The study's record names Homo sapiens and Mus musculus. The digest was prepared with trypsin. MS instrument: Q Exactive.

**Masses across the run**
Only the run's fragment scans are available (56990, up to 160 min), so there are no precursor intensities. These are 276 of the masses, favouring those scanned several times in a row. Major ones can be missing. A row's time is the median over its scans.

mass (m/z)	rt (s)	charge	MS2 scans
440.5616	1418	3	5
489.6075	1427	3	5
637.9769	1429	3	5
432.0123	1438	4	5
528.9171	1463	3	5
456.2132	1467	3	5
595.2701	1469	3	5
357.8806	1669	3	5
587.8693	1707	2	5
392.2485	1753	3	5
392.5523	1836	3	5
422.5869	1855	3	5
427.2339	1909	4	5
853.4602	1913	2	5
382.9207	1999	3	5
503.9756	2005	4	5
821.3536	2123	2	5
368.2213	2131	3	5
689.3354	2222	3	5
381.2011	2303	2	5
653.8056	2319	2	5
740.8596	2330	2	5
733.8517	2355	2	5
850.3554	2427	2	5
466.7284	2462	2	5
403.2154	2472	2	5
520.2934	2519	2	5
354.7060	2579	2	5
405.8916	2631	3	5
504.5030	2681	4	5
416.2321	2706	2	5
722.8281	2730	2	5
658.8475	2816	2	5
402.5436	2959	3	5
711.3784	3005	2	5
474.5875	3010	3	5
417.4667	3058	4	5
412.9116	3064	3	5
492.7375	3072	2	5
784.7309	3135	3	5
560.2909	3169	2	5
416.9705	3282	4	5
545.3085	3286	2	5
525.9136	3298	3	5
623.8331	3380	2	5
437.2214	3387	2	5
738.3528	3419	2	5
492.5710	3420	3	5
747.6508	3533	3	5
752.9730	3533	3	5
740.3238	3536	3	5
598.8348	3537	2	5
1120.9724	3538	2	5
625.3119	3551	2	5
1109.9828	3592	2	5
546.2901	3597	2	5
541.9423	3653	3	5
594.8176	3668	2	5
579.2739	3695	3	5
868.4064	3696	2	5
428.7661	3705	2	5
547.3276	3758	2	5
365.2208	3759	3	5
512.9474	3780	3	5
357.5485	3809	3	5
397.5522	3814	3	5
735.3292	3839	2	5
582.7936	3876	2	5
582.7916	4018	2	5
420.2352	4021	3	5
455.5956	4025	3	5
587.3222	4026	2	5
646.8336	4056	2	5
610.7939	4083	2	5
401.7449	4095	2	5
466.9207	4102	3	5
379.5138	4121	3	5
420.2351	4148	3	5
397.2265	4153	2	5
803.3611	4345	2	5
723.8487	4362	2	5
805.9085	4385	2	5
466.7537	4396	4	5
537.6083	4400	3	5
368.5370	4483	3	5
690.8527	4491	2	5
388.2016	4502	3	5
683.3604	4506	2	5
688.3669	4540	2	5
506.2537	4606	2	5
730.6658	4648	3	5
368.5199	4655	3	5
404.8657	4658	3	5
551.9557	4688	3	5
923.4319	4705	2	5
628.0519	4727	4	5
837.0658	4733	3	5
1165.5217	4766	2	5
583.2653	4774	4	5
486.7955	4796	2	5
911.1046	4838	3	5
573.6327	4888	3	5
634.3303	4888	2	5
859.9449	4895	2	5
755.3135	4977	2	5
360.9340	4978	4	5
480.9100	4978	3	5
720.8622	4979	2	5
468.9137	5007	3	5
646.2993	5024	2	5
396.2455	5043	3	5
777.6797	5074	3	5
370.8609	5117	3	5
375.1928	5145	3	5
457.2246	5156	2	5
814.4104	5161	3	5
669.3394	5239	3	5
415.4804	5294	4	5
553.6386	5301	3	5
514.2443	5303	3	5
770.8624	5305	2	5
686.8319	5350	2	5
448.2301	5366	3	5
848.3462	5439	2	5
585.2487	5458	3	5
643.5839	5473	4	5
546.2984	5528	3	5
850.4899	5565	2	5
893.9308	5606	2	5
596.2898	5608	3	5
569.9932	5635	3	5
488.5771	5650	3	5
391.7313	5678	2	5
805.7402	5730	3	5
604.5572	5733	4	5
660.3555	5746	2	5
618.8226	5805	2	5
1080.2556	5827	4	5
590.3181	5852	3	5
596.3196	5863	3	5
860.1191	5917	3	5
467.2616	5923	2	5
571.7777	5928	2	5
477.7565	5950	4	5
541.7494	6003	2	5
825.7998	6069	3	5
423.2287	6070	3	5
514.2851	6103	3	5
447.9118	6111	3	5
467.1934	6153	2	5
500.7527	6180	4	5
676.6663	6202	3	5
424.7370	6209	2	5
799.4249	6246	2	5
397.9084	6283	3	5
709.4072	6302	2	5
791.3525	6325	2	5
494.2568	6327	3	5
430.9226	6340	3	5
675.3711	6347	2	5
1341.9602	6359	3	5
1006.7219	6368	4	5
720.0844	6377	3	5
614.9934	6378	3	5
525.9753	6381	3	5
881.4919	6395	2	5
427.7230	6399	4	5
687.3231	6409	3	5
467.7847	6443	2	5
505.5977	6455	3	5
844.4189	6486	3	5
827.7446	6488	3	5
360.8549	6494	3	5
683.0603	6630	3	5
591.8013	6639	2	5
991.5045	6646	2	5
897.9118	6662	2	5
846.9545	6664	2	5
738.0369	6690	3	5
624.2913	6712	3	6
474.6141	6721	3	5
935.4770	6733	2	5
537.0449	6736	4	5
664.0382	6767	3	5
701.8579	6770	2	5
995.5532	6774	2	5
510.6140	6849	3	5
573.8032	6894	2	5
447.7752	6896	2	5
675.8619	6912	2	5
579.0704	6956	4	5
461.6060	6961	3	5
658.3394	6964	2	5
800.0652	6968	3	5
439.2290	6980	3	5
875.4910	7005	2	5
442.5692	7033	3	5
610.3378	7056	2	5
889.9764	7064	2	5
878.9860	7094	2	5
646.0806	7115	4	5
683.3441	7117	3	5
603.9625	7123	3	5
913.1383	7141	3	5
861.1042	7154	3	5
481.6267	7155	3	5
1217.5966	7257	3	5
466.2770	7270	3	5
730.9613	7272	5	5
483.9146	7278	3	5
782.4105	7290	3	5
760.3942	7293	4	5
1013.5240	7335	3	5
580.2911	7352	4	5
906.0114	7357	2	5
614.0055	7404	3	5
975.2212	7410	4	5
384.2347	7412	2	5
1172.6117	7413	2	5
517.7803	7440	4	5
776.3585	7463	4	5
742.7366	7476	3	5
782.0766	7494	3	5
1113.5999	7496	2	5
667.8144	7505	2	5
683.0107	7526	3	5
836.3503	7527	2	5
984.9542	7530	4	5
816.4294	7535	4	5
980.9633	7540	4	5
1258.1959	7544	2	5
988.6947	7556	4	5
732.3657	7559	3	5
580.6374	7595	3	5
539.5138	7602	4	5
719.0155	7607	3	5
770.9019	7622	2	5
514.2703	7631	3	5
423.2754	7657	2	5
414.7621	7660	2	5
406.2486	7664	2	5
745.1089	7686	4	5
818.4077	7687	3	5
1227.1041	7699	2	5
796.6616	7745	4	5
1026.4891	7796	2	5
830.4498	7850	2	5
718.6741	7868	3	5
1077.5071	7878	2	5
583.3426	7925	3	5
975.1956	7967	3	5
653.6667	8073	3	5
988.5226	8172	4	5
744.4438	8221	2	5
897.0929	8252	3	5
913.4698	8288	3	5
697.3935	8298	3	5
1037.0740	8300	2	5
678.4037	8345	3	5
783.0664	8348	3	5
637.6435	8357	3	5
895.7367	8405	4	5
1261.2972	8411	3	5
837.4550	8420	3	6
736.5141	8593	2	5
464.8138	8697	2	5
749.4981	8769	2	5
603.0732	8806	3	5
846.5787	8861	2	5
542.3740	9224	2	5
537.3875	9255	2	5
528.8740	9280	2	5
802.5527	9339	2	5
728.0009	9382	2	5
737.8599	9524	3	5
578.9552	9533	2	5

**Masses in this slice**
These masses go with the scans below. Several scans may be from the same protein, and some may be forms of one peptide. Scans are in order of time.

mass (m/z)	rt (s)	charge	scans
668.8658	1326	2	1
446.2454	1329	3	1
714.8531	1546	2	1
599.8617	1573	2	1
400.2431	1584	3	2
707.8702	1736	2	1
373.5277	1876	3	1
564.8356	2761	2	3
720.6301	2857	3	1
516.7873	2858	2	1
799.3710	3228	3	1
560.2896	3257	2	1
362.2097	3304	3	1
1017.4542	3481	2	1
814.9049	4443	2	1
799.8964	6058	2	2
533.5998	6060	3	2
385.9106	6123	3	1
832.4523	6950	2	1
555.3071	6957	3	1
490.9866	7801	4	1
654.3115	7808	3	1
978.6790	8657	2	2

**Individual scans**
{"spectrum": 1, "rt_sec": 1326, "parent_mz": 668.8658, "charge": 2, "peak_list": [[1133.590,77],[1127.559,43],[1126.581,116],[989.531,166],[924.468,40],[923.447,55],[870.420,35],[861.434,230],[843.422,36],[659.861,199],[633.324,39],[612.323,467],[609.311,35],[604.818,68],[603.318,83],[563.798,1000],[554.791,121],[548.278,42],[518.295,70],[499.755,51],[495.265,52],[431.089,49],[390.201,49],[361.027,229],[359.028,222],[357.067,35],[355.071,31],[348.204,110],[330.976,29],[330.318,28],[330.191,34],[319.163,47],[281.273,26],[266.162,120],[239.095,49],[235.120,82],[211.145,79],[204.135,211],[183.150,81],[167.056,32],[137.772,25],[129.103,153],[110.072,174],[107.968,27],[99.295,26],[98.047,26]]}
Proposed sequence: IPHKEVDKADGK (0.99)
Fragment ions: 563.798 -> y10++, 612.323 -> y11++, 861.434 -> y8, 204.135 -> y2, 659.861 -> precursor-H2O++, 110.072 -> Imm-H, 989.531 -> y9, 129.103 -> y1-H2O, 554.791 -> y10-H2O++, 266.162 -> internal HK, 1126.581 -> y10, 348.204 -> b3, 603.318 -> y11-H2O++, 235.120 -> internal PH, 183.150 -> a2, 211.145 -> b2, 1133.590 -> b10, 518.295 -> y5, 495.265 -> y9++, 390.201 -> y4, 319.163 -> y3, 633.324 -> y6, 843.422 -> y8-H2O, 330.191 -> b3-H2O

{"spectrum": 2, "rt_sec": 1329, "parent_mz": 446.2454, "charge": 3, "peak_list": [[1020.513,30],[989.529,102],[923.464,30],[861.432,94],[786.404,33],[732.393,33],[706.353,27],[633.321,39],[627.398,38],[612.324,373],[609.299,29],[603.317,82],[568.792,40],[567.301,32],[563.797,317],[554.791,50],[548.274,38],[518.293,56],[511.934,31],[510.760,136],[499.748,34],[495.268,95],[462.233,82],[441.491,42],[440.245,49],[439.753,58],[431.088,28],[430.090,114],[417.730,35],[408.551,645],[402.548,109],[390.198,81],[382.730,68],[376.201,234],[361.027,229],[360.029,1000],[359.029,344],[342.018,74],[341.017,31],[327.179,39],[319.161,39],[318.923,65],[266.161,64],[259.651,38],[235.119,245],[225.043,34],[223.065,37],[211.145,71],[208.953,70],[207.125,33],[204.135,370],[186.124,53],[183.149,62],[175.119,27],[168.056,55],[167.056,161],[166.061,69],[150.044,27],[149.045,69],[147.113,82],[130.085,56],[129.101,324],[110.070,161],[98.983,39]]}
The same neutral mass as scan 1, in a different charge state and at about the same time. The peaks in common include scan 1's y4, y5, y6, y8, y9, y9++, y10++ and y11++.
Proposed sequence: IPHKEVDKADGK (0.99)
Fragment ions: 408.551 -> y11+++, 612.324 -> y11++, 204.135 -> y2, 129.101 -> y1-H2O, 563.797 -> y10++, 376.201 -> y10+++, 110.070 -> Imm-H, 989.529 -> y9, 495.268 -> y9++, 861.432 -> y8, 603.317 -> y11-H2O++, 147.113 -> y1, 390.198 -> y4, 211.145 -> b2, 183.149 -> a2, 130.085 -> y1-NH3, 518.293 -> y5, 186.124 -> y2-H2O, 554.791 -> y10-H2O++, 440.245 -> precursor-H2O+++, 319.161 -> y3, 633.321 -> y6, 259.651 -> y5++, 732.393 -> y7, 567.301 -> b10++, 706.353 -> internal PHKEVD

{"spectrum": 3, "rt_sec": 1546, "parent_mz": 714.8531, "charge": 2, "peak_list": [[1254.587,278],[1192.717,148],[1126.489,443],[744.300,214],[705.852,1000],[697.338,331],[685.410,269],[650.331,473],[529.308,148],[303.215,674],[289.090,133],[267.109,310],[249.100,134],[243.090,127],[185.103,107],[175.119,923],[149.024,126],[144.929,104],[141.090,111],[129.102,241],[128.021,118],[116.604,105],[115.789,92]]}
Proposed sequence: EHSAFGDRPEKR (0.99)
Fragment ions: 705.852 -> precursor-H2O++, 175.119 -> y1, 303.215 -> y2, 650.331 -> y11++, 1126.489 -> b10, 267.109 -> b2, 1254.587 -> b11, 685.410 -> y5, 744.300 -> b7, 529.308 -> y4, 249.100 -> b2-H2O

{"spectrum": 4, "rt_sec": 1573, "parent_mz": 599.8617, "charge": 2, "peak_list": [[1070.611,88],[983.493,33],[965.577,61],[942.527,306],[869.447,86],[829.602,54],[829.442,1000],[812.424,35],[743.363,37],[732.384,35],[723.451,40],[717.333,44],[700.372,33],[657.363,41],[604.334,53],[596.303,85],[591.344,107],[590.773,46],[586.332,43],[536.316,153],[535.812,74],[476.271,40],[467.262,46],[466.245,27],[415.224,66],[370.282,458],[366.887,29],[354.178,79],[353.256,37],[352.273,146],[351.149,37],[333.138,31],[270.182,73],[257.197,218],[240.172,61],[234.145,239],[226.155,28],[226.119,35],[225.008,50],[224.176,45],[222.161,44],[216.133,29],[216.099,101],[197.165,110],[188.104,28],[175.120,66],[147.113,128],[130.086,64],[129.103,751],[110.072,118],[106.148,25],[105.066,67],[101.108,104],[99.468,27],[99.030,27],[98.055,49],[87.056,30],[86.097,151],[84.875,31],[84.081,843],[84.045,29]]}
Proposed sequence: KKIPQQLESK (0.99)
Fragment ions: 829.442 -> y7, 84.081 -> Imm-K-NH3, 129.103 -> y1-H2O, 370.282 -> b3, 942.527 -> y8, 234.145 -> y2, 257.197 -> b2, 86.097 -> Imm-L/I, 352.273 -> b3-H2O, 147.113 -> y1, 591.344 -> precursor-NH3++, 101.108 -> a1, 1070.611 -> y9, 596.303 -> internal PQQLE, 354.178 -> internal PQQ, 535.812 -> y9++, 415.224 -> y7++, 130.086 -> y1-NH3, 965.577 -> b8, 240.172 -> b2-NH3, 604.334 -> y5, 467.262 -> internal IPQQ, 723.451 -> b6, 476.271 -> y4, 353.256 -> b3-NH3, 732.384 -> y6, 226.119 -> internal PQ, 84.045 -> Imm-E-H2O, 216.133 -> y2-H2O

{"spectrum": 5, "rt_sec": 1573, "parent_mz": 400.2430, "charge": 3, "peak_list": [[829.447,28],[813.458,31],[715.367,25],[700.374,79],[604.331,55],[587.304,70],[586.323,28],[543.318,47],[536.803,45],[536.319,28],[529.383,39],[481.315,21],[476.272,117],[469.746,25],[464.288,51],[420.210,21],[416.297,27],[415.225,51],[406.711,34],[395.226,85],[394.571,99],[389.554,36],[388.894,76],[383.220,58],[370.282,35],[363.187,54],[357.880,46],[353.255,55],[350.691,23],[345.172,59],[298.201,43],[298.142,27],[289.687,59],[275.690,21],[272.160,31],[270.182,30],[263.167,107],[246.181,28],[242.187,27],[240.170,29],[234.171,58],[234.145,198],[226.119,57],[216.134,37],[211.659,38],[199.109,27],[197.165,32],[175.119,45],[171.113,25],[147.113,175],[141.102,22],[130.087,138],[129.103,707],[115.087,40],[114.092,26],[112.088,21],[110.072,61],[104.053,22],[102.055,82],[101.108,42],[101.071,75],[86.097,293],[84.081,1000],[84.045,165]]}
Same neutral mass as scan 4, in a different charge state and at about the same time. The peaks in common include that scan's b3, y1, y2, y4, y5, y7 and y7++.
Proposed sequence: KKIPQQLESK (0.99)
Fragment ions: 84.081 -> Imm-K-NH3, 129.103 -> b2++, 86.097 -> Imm-L/I, 234.145 -> y2, 147.113 -> y1, 84.045 -> Imm-E-H2O, 130.087 -> y1-NH3, 476.272 -> y4, 394.571 -> precursor-NH3+++, 102.055 -> Imm-E, 101.071 -> Imm-Q, 587.304 -> y5-NH3, 289.687 -> b5-NH3++, 234.171 -> b4++, 226.119 -> internal PQ, 353.255 -> b3-NH3, 604.331 -> y5, 363.187 -> y3, 415.225 -> y7++, 298.201 -> b5++, 101.108 -> a1, 216.134 -> y2-H2O, 370.282 -> b3, 406.711 -> y7-NH3++, 240.170 -> b2-NH3, 829.447 -> y7, 586.323 -> y5-H2O, 242.187 -> internal KI, 715.367 -> y6-NH3

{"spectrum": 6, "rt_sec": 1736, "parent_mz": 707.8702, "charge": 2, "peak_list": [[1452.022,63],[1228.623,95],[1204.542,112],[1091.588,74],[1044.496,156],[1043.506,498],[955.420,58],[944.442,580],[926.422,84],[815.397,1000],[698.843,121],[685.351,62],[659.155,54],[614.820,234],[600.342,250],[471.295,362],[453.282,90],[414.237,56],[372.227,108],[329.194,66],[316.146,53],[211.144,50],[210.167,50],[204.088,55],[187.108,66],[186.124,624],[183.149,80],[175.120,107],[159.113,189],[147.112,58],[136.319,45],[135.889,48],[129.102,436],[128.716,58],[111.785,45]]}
Proposed sequence: SVGKVEPSSQSPGR (0.90)
Fragment ions: 815.397 -> y8, 186.124 -> internal GK, 944.442 -> y9, 1043.506 -> y10, 471.295 -> b5, 600.342 -> b6, 614.820 -> y12++, 159.113 -> a2, 372.227 -> b4, 175.120 -> y1, 1228.623 -> y12, 453.282 -> b5-H2O, 926.422 -> y9-H2O, 187.108 -> b2, 329.194 -> y3, 414.237 -> internal GKVE

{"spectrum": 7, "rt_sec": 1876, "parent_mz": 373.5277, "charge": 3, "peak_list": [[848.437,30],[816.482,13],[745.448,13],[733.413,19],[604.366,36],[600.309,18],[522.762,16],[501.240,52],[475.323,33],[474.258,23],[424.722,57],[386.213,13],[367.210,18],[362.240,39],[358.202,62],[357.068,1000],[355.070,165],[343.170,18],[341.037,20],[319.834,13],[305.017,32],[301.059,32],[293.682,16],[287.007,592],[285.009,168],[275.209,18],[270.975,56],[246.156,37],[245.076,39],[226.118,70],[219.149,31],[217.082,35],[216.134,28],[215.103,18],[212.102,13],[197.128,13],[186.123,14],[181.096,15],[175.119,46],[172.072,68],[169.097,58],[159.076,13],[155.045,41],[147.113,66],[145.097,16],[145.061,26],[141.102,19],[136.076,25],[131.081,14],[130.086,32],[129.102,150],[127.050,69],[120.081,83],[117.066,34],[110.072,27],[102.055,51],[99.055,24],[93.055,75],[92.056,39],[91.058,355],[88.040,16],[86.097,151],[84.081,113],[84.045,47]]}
Proposed sequence: GNVDEELSKK (0.99)
Fragment ions: 86.097 -> Imm-L/I, 129.102 -> y1-H2O, 84.081 -> Imm-K-NH3, 172.072 -> b2, 147.113 -> y1, 358.202 -> y6-H2O++, 424.722 -> y7++, 102.055 -> Imm-E, 84.045 -> Imm-E-H2O, 155.045 -> b2-NH3, 362.240 -> y3, 604.366 -> y5, 475.323 -> y4, 130.086 -> y1-NH3, 848.437 -> y7, 474.258 -> y8++, 733.413 -> y6, 275.209 -> y2, 367.210 -> y6++, 293.682 -> y5-H2O++, 88.040 -> Imm-D, 522.762 -> y9-NH3++

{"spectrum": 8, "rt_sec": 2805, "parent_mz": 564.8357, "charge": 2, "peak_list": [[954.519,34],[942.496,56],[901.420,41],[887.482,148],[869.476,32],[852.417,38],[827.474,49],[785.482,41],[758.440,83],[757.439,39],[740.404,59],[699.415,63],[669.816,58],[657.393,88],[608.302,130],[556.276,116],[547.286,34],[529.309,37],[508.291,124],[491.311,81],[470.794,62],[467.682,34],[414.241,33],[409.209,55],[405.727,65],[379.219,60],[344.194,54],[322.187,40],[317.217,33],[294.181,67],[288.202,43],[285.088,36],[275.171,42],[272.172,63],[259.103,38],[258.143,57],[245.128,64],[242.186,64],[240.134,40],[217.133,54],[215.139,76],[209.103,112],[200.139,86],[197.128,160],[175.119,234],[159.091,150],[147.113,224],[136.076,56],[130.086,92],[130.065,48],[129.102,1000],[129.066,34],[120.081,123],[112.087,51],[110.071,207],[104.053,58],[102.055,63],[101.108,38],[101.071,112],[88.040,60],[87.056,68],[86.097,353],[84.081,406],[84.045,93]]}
Proposed sequence: IKEAADIIQK (0.99)
Fragment ions: 129.102 -> y1-H2O, 84.081 -> Imm-K-NH3, 86.097 -> Imm-L/I, 147.113 -> y1, 887.482 -> y8, 508.291 -> y9++, 101.071 -> Imm-Q, 84.045 -> Imm-E-H2O, 130.086 -> y1-NH3, 758.440 -> y7, 242.186 -> b2, 102.055 -> Imm-E, 88.040 -> Imm-D, 258.143 -> y2-NH3, 275.171 -> y2, 101.108 -> Imm-K, 869.476 -> y8-H2O
Likely interfering peptide: WDQGLEKPR (2+), giving 175.119 -> y1, 272.172 -> y2, 529.309 -> y4, 699.415 -> y6, 827.474 -> y7, 942.496 -> y8

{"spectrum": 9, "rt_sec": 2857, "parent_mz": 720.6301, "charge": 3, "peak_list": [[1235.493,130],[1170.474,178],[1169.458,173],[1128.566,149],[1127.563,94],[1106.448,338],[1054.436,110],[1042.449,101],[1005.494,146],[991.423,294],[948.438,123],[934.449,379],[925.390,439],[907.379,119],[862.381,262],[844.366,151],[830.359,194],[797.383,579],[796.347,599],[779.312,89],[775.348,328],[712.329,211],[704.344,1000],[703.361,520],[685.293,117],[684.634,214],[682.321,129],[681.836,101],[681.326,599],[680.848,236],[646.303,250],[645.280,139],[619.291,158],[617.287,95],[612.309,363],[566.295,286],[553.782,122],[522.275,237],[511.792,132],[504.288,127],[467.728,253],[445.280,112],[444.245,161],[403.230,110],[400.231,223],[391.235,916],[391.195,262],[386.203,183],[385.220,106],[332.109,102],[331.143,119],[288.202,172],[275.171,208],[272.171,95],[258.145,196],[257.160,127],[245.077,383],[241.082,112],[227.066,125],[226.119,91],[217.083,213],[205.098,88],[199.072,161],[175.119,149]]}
Proposed sequence: KSLDSDESEDEEDDYQQK (0.99)
Fragment ions: 681.326 -> y5, 796.347 -> y6, 925.390 -> y7, 1106.448 -> b10, 775.348 -> b7, 991.423 -> b9, 566.295 -> y4, 862.381 -> b8, 646.303 -> b6, 275.171 -> y2, 258.145 -> y2-NH3, 386.203 -> y3-NH3, 1169.458 -> y9, 444.245 -> b4, 844.366 -> b8-H2O, 1235.493 -> b11, 257.160 -> y2-H2O, 907.379 -> y7-H2O, 403.230 -> y3, 1054.436 -> y8, 385.220 -> y3-H2O, 332.109 -> internal SDE, 779.312 -> y6-NH3

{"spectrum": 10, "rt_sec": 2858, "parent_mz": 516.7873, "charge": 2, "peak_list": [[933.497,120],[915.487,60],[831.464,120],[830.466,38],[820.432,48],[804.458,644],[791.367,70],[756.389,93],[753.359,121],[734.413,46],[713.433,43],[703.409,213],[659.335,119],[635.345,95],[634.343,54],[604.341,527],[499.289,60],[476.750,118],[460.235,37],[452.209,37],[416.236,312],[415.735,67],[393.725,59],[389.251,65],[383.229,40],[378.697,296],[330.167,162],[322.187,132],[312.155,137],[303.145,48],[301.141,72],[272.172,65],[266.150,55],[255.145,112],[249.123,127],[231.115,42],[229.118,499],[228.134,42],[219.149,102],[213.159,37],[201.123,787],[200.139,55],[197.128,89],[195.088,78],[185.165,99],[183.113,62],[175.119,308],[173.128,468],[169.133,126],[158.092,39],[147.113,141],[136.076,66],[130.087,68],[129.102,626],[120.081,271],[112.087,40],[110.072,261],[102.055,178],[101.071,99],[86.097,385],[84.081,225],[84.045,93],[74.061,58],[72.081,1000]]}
Proposed sequence: VETVSQTLR (0.99)
Fragment ions: 72.081 -> Imm-V, 201.123 -> a2, 804.458 -> y7, 604.341 -> y5, 229.118 -> b2, 86.097 -> Imm-L/I, 175.119 -> y1, 703.409 -> y6, 102.055 -> Imm-E, 330.167 -> b3, 312.155 -> b3-H2O, 933.497 -> y8, 101.071 -> Imm-Q, 84.045 -> Imm-E-H2O, 389.251 -> y3, 915.487 -> y8-H2O, 393.725 -> y7-H2O++, 74.061 -> Imm-T, 112.087 -> Imm-R-NH3, 158.092 -> y1-NH3

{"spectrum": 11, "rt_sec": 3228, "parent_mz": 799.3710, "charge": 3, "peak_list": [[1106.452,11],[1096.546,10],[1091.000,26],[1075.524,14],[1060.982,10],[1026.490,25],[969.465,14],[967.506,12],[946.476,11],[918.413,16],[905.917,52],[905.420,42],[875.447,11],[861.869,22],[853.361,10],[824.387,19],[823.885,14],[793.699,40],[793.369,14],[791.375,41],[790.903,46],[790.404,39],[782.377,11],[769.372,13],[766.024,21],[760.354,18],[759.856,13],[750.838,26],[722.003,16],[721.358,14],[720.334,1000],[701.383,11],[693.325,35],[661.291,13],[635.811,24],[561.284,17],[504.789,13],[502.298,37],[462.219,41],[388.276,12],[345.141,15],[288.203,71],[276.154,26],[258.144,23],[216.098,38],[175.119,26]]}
Proposed sequence: TNENKYQGRDDEASNLVGEEK (0.99)
Fragment ions: 905.917 -> y16++ iso1, 905.420 -> y16++, 462.219 -> y4, 793.699 -> precursor-NH3+++, 216.098 -> b2, 1091.000 -> y19++, 276.154 -> y2, 1026.490 -> y18++, 258.144 -> y2-H2O, 861.869 -> b15++, 824.387 -> y15++ iso1, 760.354 -> y14++ iso1, 561.284 -> y5, 918.413 -> b16++, 345.141 -> b3, 1075.524 -> y10, 793.369 -> precursor-H2O+++, 969.465 -> y17++, 823.885 -> y15++, 759.856 -> y14++, 661.291 -> b11++, 875.447 -> y8, 946.476 -> y9, 1060.982 -> b19++, 853.361 -> b15-NH3++

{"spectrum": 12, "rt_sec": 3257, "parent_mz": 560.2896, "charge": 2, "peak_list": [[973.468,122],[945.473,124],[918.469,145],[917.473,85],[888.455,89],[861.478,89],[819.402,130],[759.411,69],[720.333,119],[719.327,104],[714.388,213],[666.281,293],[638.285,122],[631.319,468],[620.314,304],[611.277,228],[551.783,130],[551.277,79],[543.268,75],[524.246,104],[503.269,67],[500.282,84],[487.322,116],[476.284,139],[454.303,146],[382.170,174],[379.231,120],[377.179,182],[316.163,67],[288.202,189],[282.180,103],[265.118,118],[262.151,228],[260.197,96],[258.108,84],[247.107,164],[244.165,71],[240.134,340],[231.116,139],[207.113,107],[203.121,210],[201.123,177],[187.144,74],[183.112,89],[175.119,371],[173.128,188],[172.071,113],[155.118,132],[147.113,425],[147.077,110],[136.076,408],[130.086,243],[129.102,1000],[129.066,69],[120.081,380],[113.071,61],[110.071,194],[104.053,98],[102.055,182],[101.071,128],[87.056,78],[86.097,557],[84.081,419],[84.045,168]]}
Proposed sequence: VMEKPPFDR with an M+1 precursor (0.65)
Fragment ions: 631.319 -> y5, 84.081 -> Imm-K-NH3, 120.081 -> Imm-F, 175.119 -> y1, 203.121 -> a2, 102.055 -> Imm-E, 84.045 -> Imm-E-H2O, 231.116 -> b2, 551.783 -> precursor-NH3++ iso1, 104.053 -> Imm-M, 888.455 -> y7, 551.277 -> precursor-NH3++, 759.411 -> y6, 316.163 -> y5++

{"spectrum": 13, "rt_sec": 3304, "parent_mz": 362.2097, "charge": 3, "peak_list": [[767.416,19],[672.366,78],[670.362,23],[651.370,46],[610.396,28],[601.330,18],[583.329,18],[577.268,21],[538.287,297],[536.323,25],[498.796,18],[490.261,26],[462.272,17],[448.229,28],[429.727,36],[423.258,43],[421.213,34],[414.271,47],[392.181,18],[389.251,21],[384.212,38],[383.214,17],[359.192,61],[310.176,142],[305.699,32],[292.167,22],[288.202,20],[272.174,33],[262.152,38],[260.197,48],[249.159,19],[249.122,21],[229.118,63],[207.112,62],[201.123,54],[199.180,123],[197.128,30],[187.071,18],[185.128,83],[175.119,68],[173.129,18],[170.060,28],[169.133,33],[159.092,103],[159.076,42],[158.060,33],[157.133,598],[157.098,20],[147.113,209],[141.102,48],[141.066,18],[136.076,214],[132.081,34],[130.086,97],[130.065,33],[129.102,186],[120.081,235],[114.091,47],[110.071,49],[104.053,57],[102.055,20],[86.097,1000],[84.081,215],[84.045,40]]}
Proposed sequence: LLWANKPDK (0.99)
Fragment ions: 86.097 -> Imm-L/I, 84.081 -> Imm-K-NH3, 147.113 -> y1, 129.102 -> y1-H2O, 199.180 -> a2, 159.092 -> Imm-W, 130.086 -> y1-NH3, 672.366 -> y6, 359.192 -> y3, 429.727 -> y7++, 421.213 -> y7-NH3++, 292.167 -> y5-H2O++, 601.330 -> y5

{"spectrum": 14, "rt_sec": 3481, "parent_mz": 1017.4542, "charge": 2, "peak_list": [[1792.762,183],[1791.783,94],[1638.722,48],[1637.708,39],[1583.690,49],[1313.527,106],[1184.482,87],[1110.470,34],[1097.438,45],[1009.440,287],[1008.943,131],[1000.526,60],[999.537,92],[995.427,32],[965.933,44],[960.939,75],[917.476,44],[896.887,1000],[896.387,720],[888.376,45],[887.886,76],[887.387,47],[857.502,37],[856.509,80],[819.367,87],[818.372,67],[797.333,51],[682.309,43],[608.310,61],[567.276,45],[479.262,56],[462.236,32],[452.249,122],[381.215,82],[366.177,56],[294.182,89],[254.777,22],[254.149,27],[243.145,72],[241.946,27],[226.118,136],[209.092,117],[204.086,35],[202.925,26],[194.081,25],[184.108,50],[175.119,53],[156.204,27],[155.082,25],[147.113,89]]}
Proposed sequence: NKPGPNIESGNEDDDASFK (0.99)
Fragment ions: 896.887 -> y17++ iso1, 896.387 -> y17++, 1009.440 -> precursor-NH3++ iso1, 226.118 -> b2-NH3, 1008.943 -> precursor-NH3++, 452.249 -> y4, 1313.527 -> y12, 1791.783 -> y17, 294.182 -> y2, 147.113 -> y1, 1184.482 -> y11, 381.215 -> y3, 887.886 -> y17-NH3++, 243.145 -> b2, 608.310 -> b6, 366.177 -> internal PGPN, 479.262 -> internal PGPNI, 797.333 -> y7, 1638.722 -> y15 iso1, 887.387 -> y17-H2O++, 567.276 -> y5, 1097.438 -> y10, 682.309 -> y6, 1637.708 -> y15, 155.082 -> internal PG

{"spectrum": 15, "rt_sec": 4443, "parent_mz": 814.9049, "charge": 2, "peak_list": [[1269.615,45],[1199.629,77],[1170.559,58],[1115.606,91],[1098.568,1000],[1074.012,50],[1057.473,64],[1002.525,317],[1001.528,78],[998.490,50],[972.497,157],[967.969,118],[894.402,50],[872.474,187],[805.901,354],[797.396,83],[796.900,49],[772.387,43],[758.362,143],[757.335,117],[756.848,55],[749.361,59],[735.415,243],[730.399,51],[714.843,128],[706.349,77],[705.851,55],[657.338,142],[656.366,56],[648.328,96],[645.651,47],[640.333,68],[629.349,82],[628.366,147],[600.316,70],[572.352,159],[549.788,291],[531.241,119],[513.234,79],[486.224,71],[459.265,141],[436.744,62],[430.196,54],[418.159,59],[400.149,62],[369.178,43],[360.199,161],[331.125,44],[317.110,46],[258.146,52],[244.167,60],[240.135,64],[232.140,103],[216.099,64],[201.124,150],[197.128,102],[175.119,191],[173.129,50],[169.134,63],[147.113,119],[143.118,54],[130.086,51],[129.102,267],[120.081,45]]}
Proposed sequence: LSDNTPEHYLVQGR (0.99)
Fragment ions: 1098.568 -> y9, 805.901 -> precursor-H2O++, 549.788 -> y9++, 735.415 -> y6, 175.119 -> y1, 872.474 -> y7, 360.199 -> y3, 572.352 -> y5, 201.124 -> b2, 758.362 -> y13++, 657.338 -> y11++, 459.265 -> y4, 714.843 -> y12++, 531.241 -> b5, 757.335 -> b7, 232.140 -> y2, 648.328 -> y11-H2O++, 513.234 -> b5-H2O, 1001.528 -> y8, 706.349 -> y12-H2O++ iso1, 1199.629 -> y10, 600.316 -> y10++, 216.099 -> internal NT, 1057.473 -> b9, 436.744 -> y7++, 749.361 -> y13-H2O++, 418.159 -> internal SDNT, 1170.559 -> b10, 705.851 -> y12-H2O++, 430.196 -> b4, 173.129 -> a2, 894.402 -> b8, 317.110 -> internal SDN, 1269.615 -> b11, 331.125 -> internal DNT
Likely interfering peptide: GLSEKLPEKWESVK (2+), giving 147.113 -> y1, 258.146 -> b3, 628.366 -> b6, 1002.525 -> y8, 1115.606 -> y9

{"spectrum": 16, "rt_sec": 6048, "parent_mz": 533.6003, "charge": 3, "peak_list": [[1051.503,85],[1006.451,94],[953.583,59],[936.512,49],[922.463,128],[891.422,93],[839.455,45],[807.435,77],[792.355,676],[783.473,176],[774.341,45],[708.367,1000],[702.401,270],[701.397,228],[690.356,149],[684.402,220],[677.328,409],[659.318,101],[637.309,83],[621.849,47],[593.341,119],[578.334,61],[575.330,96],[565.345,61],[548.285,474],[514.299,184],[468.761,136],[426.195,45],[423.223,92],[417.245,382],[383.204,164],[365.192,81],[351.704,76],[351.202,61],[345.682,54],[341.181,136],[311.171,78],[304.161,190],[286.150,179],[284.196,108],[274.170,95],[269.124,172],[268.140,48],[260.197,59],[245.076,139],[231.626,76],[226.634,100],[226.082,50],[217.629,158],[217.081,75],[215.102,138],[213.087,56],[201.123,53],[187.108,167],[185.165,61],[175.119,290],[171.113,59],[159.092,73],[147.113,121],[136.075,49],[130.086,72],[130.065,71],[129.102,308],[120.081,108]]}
Proposed sequence: ERPPLDVDEMLER (0.99)
Fragment ions: 708.367 -> b6, 792.355 -> y6, 548.285 -> y4, 677.328 -> y5, 417.245 -> y3, 175.119 -> y1, 304.161 -> y2, 286.150 -> b2, 269.124 -> b2-NH3, 187.108 -> internal DV-CO, 383.204 -> b3, 690.356 -> b6-H2O, 245.076 -> internal DE, 215.102 -> internal DV, 922.463 -> b8, 593.341 -> b5, 659.318 -> y5-H2O, 575.330 -> b5-H2O, 1006.451 -> y8, 891.422 -> y7, 423.223 -> internal PPLD, 1051.503 -> b9, 365.192 -> b3-H2O, 807.435 -> b7, 231.626 -> b4-H2O++, 217.081 -> internal DE-CO, 565.345 -> a5, 345.682 -> b6-H2O++, 268.140 -> b2-H2O, 774.341 -> y6-H2O

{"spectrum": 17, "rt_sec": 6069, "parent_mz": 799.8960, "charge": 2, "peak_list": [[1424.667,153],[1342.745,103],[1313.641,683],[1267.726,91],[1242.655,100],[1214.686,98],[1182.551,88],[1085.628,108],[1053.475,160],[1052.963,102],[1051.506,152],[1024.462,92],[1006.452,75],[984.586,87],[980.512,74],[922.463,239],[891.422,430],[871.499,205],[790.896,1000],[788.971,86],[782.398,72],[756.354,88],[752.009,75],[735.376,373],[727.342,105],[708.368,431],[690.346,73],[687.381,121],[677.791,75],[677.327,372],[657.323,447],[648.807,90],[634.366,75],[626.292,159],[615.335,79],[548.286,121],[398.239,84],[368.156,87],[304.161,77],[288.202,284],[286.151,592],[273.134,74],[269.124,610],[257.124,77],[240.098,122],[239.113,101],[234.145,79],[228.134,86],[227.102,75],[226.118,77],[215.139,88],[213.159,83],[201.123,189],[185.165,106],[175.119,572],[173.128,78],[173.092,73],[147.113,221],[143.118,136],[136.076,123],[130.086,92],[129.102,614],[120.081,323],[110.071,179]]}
The same neutral mass as scan 16, at another charge and at about the same time. Shared peaks include that scan's b8, b9, y1, y2, y4, y5, y7 and y8.
Proposed sequence: ERPPLDVDEMLER (0.99)
Fragment ions: 790.896 -> precursor-H2O++, 1313.641 -> y11, 269.124 -> b2-NH3, 286.151 -> b2, 175.119 -> y1, 657.323 -> y11++, 708.368 -> b6, 891.422 -> y7, 735.376 -> y12++, 677.327 -> y5, 922.463 -> b8, 1424.667 -> b12, 1051.506 -> b9, 548.286 -> y4, 648.807 -> y11-NH3++, 1182.551 -> b10, 304.161 -> y2, 1006.452 -> y8

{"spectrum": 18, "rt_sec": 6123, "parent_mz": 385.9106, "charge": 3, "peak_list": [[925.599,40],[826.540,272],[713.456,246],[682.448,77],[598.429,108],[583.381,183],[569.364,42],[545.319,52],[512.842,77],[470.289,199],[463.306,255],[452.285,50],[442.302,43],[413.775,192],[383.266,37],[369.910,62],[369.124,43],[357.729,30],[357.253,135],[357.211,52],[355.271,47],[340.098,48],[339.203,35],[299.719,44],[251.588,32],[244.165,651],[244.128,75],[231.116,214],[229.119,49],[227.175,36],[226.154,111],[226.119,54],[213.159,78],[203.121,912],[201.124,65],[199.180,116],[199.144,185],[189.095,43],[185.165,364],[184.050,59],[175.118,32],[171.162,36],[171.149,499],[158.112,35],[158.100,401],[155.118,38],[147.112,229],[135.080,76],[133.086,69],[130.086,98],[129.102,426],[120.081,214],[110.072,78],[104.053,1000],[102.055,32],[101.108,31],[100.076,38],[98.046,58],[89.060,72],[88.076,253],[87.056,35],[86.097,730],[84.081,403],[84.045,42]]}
Proposed sequence: MVVLDKLLPK (0.99)
Fragment ions: 104.053 -> Imm-M, 203.121 -> a2, 86.097 -> Imm-L/I, 244.165 -> y2, 171.149 -> internal VV-CO, 129.102 -> y1-H2O, 84.081 -> Imm-K-NH3, 185.165 -> internal VL-CO, 826.540 -> y7, 463.306 -> y8++, 713.456 -> y6, 147.112 -> y1, 231.116 -> b2, 413.775 -> y7++, 199.144 -> internal VV, 357.253 -> y3, 199.180 -> internal LL-CO, 226.154 -> y2-H2O, 598.429 -> y5, 130.086 -> y1-NH3, 213.159 -> internal VL, 512.842 -> y9++, 244.128 -> internal DK, 201.124 -> internal LD-CO, 357.211 -> internal LDK, 229.119 -> internal LD, 355.271 -> internal KLL, 299.719 -> y5++, 925.599 -> y8, 227.175 -> internal LL, 101.108 -> Imm-K

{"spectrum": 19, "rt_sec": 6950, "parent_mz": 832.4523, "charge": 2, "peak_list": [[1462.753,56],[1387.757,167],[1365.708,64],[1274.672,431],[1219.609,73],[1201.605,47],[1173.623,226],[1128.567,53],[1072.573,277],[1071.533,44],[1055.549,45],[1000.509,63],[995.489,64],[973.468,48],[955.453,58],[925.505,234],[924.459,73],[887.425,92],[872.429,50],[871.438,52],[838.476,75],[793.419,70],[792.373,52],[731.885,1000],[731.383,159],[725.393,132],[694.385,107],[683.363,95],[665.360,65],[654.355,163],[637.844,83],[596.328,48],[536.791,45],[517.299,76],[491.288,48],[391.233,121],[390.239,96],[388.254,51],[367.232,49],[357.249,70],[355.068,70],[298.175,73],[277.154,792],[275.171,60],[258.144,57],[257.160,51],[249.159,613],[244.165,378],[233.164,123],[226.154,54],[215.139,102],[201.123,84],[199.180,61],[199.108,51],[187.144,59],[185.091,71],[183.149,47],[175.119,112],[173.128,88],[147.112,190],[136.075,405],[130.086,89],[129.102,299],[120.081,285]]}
Proposed sequence: YLITTFSLAHELQK (0.90)
Fragment ions: 277.154 -> b2, 249.159 -> a2, 1274.672 -> y11, 136.075 -> Imm-Y, 129.102 -> y1-H2O, 120.081 -> Imm-F, 1072.573 -> y9, 925.505 -> y8, 1173.623 -> y10, 147.112 -> y1, 1387.757 -> y12, 654.355 -> y5, 725.393 -> y6, 694.385 -> y12++, 215.139 -> internal IT, 390.239 -> b3, 130.086 -> y1-NH3, 173.128 -> internal SL-CO, 201.123 -> internal SL, 637.844 -> y11++, 517.299 -> y4, 838.476 -> y7, 275.171 -> y2, 187.144 -> internal IT-CO, 258.144 -> y2-NH3, 388.254 -> y3, 257.160 -> y2-H2O, 491.288 -> b4, 536.791 -> y9++, 1055.549 -> y9-NH3

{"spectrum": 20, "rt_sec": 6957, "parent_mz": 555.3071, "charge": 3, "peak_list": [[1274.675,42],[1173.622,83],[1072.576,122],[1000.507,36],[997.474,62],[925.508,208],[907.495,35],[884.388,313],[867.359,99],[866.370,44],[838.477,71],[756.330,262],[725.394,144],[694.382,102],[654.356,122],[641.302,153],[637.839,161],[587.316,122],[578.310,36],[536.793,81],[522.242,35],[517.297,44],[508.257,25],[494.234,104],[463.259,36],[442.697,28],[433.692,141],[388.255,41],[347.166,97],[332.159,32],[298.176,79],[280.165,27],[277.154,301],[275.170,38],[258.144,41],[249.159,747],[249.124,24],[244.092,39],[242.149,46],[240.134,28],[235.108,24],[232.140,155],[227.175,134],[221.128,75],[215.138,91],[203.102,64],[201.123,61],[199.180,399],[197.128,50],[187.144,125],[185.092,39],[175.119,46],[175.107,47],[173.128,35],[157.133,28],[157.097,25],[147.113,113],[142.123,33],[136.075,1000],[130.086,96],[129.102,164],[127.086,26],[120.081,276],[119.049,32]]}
Same neutral mass as scan 19, at another charge and at about the same time. Recurring here: that scan's y7, y8, y9, y9++, y10, y11, y11++ and y12++.
Proposed sequence: YLITTFSLAHELQK (0.99)
Fragment ions: 136.075 -> Imm-Y, 249.159 -> a2, 199.180 -> internal LI-CO, 277.154 -> b2, 120.081 -> Imm-F, 925.508 -> y8, 129.102 -> y1-H2O, 637.839 -> y11++, 725.394 -> y6, 227.175 -> internal LI, 187.144 -> internal IT-CO, 654.356 -> y5, 587.316 -> y10++, 1072.576 -> y9, 147.113 -> y1, 694.382 -> y12++, 130.086 -> y1-NH3, 215.138 -> internal IT, 1173.622 -> y10, 536.793 -> y9++, 221.128 -> internal TF-CO, 838.477 -> y7, 203.102 -> internal TT, 201.123 -> internal SL, 197.128 -> internal IT-H2O, 175.107 -> internal TT-CO, 242.149 -> internal LQ, 517.297 -> y4, 1274.675 -> y11, 388.255 -> y3, 258.144 -> y2-NH3, 185.092 -> internal TT-H2O, 275.170 -> y2, 578.310 -> y10-H2O++, 463.259 -> y8++, 907.495 -> y8-H2O, 173.128 -> internal SL-CO, 235.108 -> internal FS, 249.124 -> internal TF

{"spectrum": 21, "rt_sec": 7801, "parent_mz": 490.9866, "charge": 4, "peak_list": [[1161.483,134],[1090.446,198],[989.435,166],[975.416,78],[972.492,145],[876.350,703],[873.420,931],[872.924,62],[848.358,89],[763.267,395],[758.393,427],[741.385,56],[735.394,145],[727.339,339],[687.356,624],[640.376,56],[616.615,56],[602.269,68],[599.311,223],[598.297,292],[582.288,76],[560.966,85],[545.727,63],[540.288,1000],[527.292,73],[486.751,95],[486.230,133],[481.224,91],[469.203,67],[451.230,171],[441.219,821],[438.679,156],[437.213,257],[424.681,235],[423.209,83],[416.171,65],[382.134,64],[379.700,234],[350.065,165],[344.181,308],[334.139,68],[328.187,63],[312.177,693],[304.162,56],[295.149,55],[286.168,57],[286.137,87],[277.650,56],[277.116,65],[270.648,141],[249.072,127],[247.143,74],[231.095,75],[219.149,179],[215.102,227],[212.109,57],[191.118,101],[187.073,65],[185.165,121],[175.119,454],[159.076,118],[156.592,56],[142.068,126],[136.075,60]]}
Proposed sequence: [+42.0106]-YGPQTQLEEDAITPNDK (0.60)
Fragment ions: 873.420 -> y8, 687.356 -> y6, 758.393 -> y7, 344.181 -> y6++, 437.213 -> y8++, 379.700 -> y7++, 136.075 -> Imm-Y

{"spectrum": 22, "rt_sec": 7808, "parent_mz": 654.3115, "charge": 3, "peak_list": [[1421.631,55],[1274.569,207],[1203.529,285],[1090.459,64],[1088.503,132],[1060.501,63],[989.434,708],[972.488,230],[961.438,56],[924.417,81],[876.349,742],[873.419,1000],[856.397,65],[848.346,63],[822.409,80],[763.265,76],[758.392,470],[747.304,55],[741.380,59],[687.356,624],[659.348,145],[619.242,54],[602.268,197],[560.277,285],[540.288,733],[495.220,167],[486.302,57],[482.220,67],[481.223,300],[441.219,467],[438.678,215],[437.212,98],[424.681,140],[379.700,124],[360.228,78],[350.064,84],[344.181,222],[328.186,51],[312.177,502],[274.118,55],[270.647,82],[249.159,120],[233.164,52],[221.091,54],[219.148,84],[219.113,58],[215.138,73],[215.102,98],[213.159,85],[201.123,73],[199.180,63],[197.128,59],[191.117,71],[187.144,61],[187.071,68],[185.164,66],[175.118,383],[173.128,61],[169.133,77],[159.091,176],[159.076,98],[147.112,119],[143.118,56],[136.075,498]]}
Proposed sequence: [+42.0106]-YGPQTQLEEDAITPNDK (0.85)
Fragment ions: 873.419 -> y8, 687.356 -> y6, 136.075 -> Imm-Y, 758.392 -> y7, 344.181 -> y6++, 379.700 -> y7++, 147.112 -> y1, 437.212 -> y8++, 856.397 -> y8-NH3, 741.380 -> y7-NH3

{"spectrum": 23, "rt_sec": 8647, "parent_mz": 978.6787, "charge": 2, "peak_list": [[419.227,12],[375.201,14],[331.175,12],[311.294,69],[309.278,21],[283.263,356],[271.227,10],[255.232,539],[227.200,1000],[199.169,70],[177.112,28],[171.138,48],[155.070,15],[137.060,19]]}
Proposed sequence: unidentified

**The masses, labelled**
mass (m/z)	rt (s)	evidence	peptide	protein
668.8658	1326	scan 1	IPHKEVDKADGK	NLRP2
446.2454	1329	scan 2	IPHKEVDKADGK	NLRP2
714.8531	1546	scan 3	EHSAFGDRPEKR	SEC16A
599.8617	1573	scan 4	KKIPQQLESK	EIF5B
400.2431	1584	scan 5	KKIPQQLESK	EIF5B
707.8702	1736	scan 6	SVGKVEPSSQSPGR	ERC1
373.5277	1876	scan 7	GNVDEELSKK	PPP1R2
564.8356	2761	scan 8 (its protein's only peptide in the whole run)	IKEAADIIQK	EXOC5 (rests on one peptide)
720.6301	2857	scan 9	KSLDSDESEDEEDDYQQK	PDAP1
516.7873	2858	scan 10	VETVSQTLR	ARHGAP18
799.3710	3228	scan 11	TNENKYQGRDDEASNLVGEEK	ARHGAP18
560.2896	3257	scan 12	VMEKPPFDR with an M+1 precursor (uncertain)	ARHGAP18, if the peptide is right
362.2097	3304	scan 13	LLWANKPDK	SNX1
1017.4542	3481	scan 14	NKPGPNIESGNEDDDASFK	EIF5B
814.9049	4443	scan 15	LSDNTPEHYLVQGR	PALD1
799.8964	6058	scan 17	ERPPLDVDEMLER	NLRP2
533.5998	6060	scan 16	ERPPLDVDEMLER	NLRP2
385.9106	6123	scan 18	MVVLDKLLPK	SMARCA5
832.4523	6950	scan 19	YLITTFSLAHELQK	NLRP2
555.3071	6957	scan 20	YLITTFSLAHELQK	NLRP2
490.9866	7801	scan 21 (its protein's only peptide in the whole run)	[+42.0106]-YGPQTQLEEDAITPNDK (uncertain)	TRMT44, if the peptide is right (rests on one peptide)
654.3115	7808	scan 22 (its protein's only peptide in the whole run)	[+42.0106]-YGPQTQLEEDAITPNDK	TRMT44 (rests on one peptide)
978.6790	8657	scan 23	unknown	-

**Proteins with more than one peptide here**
- Scans 1, 2, 16, 17, 19 and 20: 3 peptides of NACHT, LRR and PYD domains-containing protein 2 (NLRP2, Q9NX02). These scans cover residues 28-53 and 114-126 of its 1062 residues.
- Scans 4, 5 and 14: 2 peptides of Eukaryotic translation initiation factor 5B (EIF5B, O60841). These scans cover residues 206-224 and 452-461 of its 1220 residues.
- Scans 10 and 11: 2 peptides of Rho GTPase-activating protein 18 (ARHGAP18, Q8N392). These scans cover residues 152-160 and 196-216 of its 663 residues. Scan 12 may belong here too.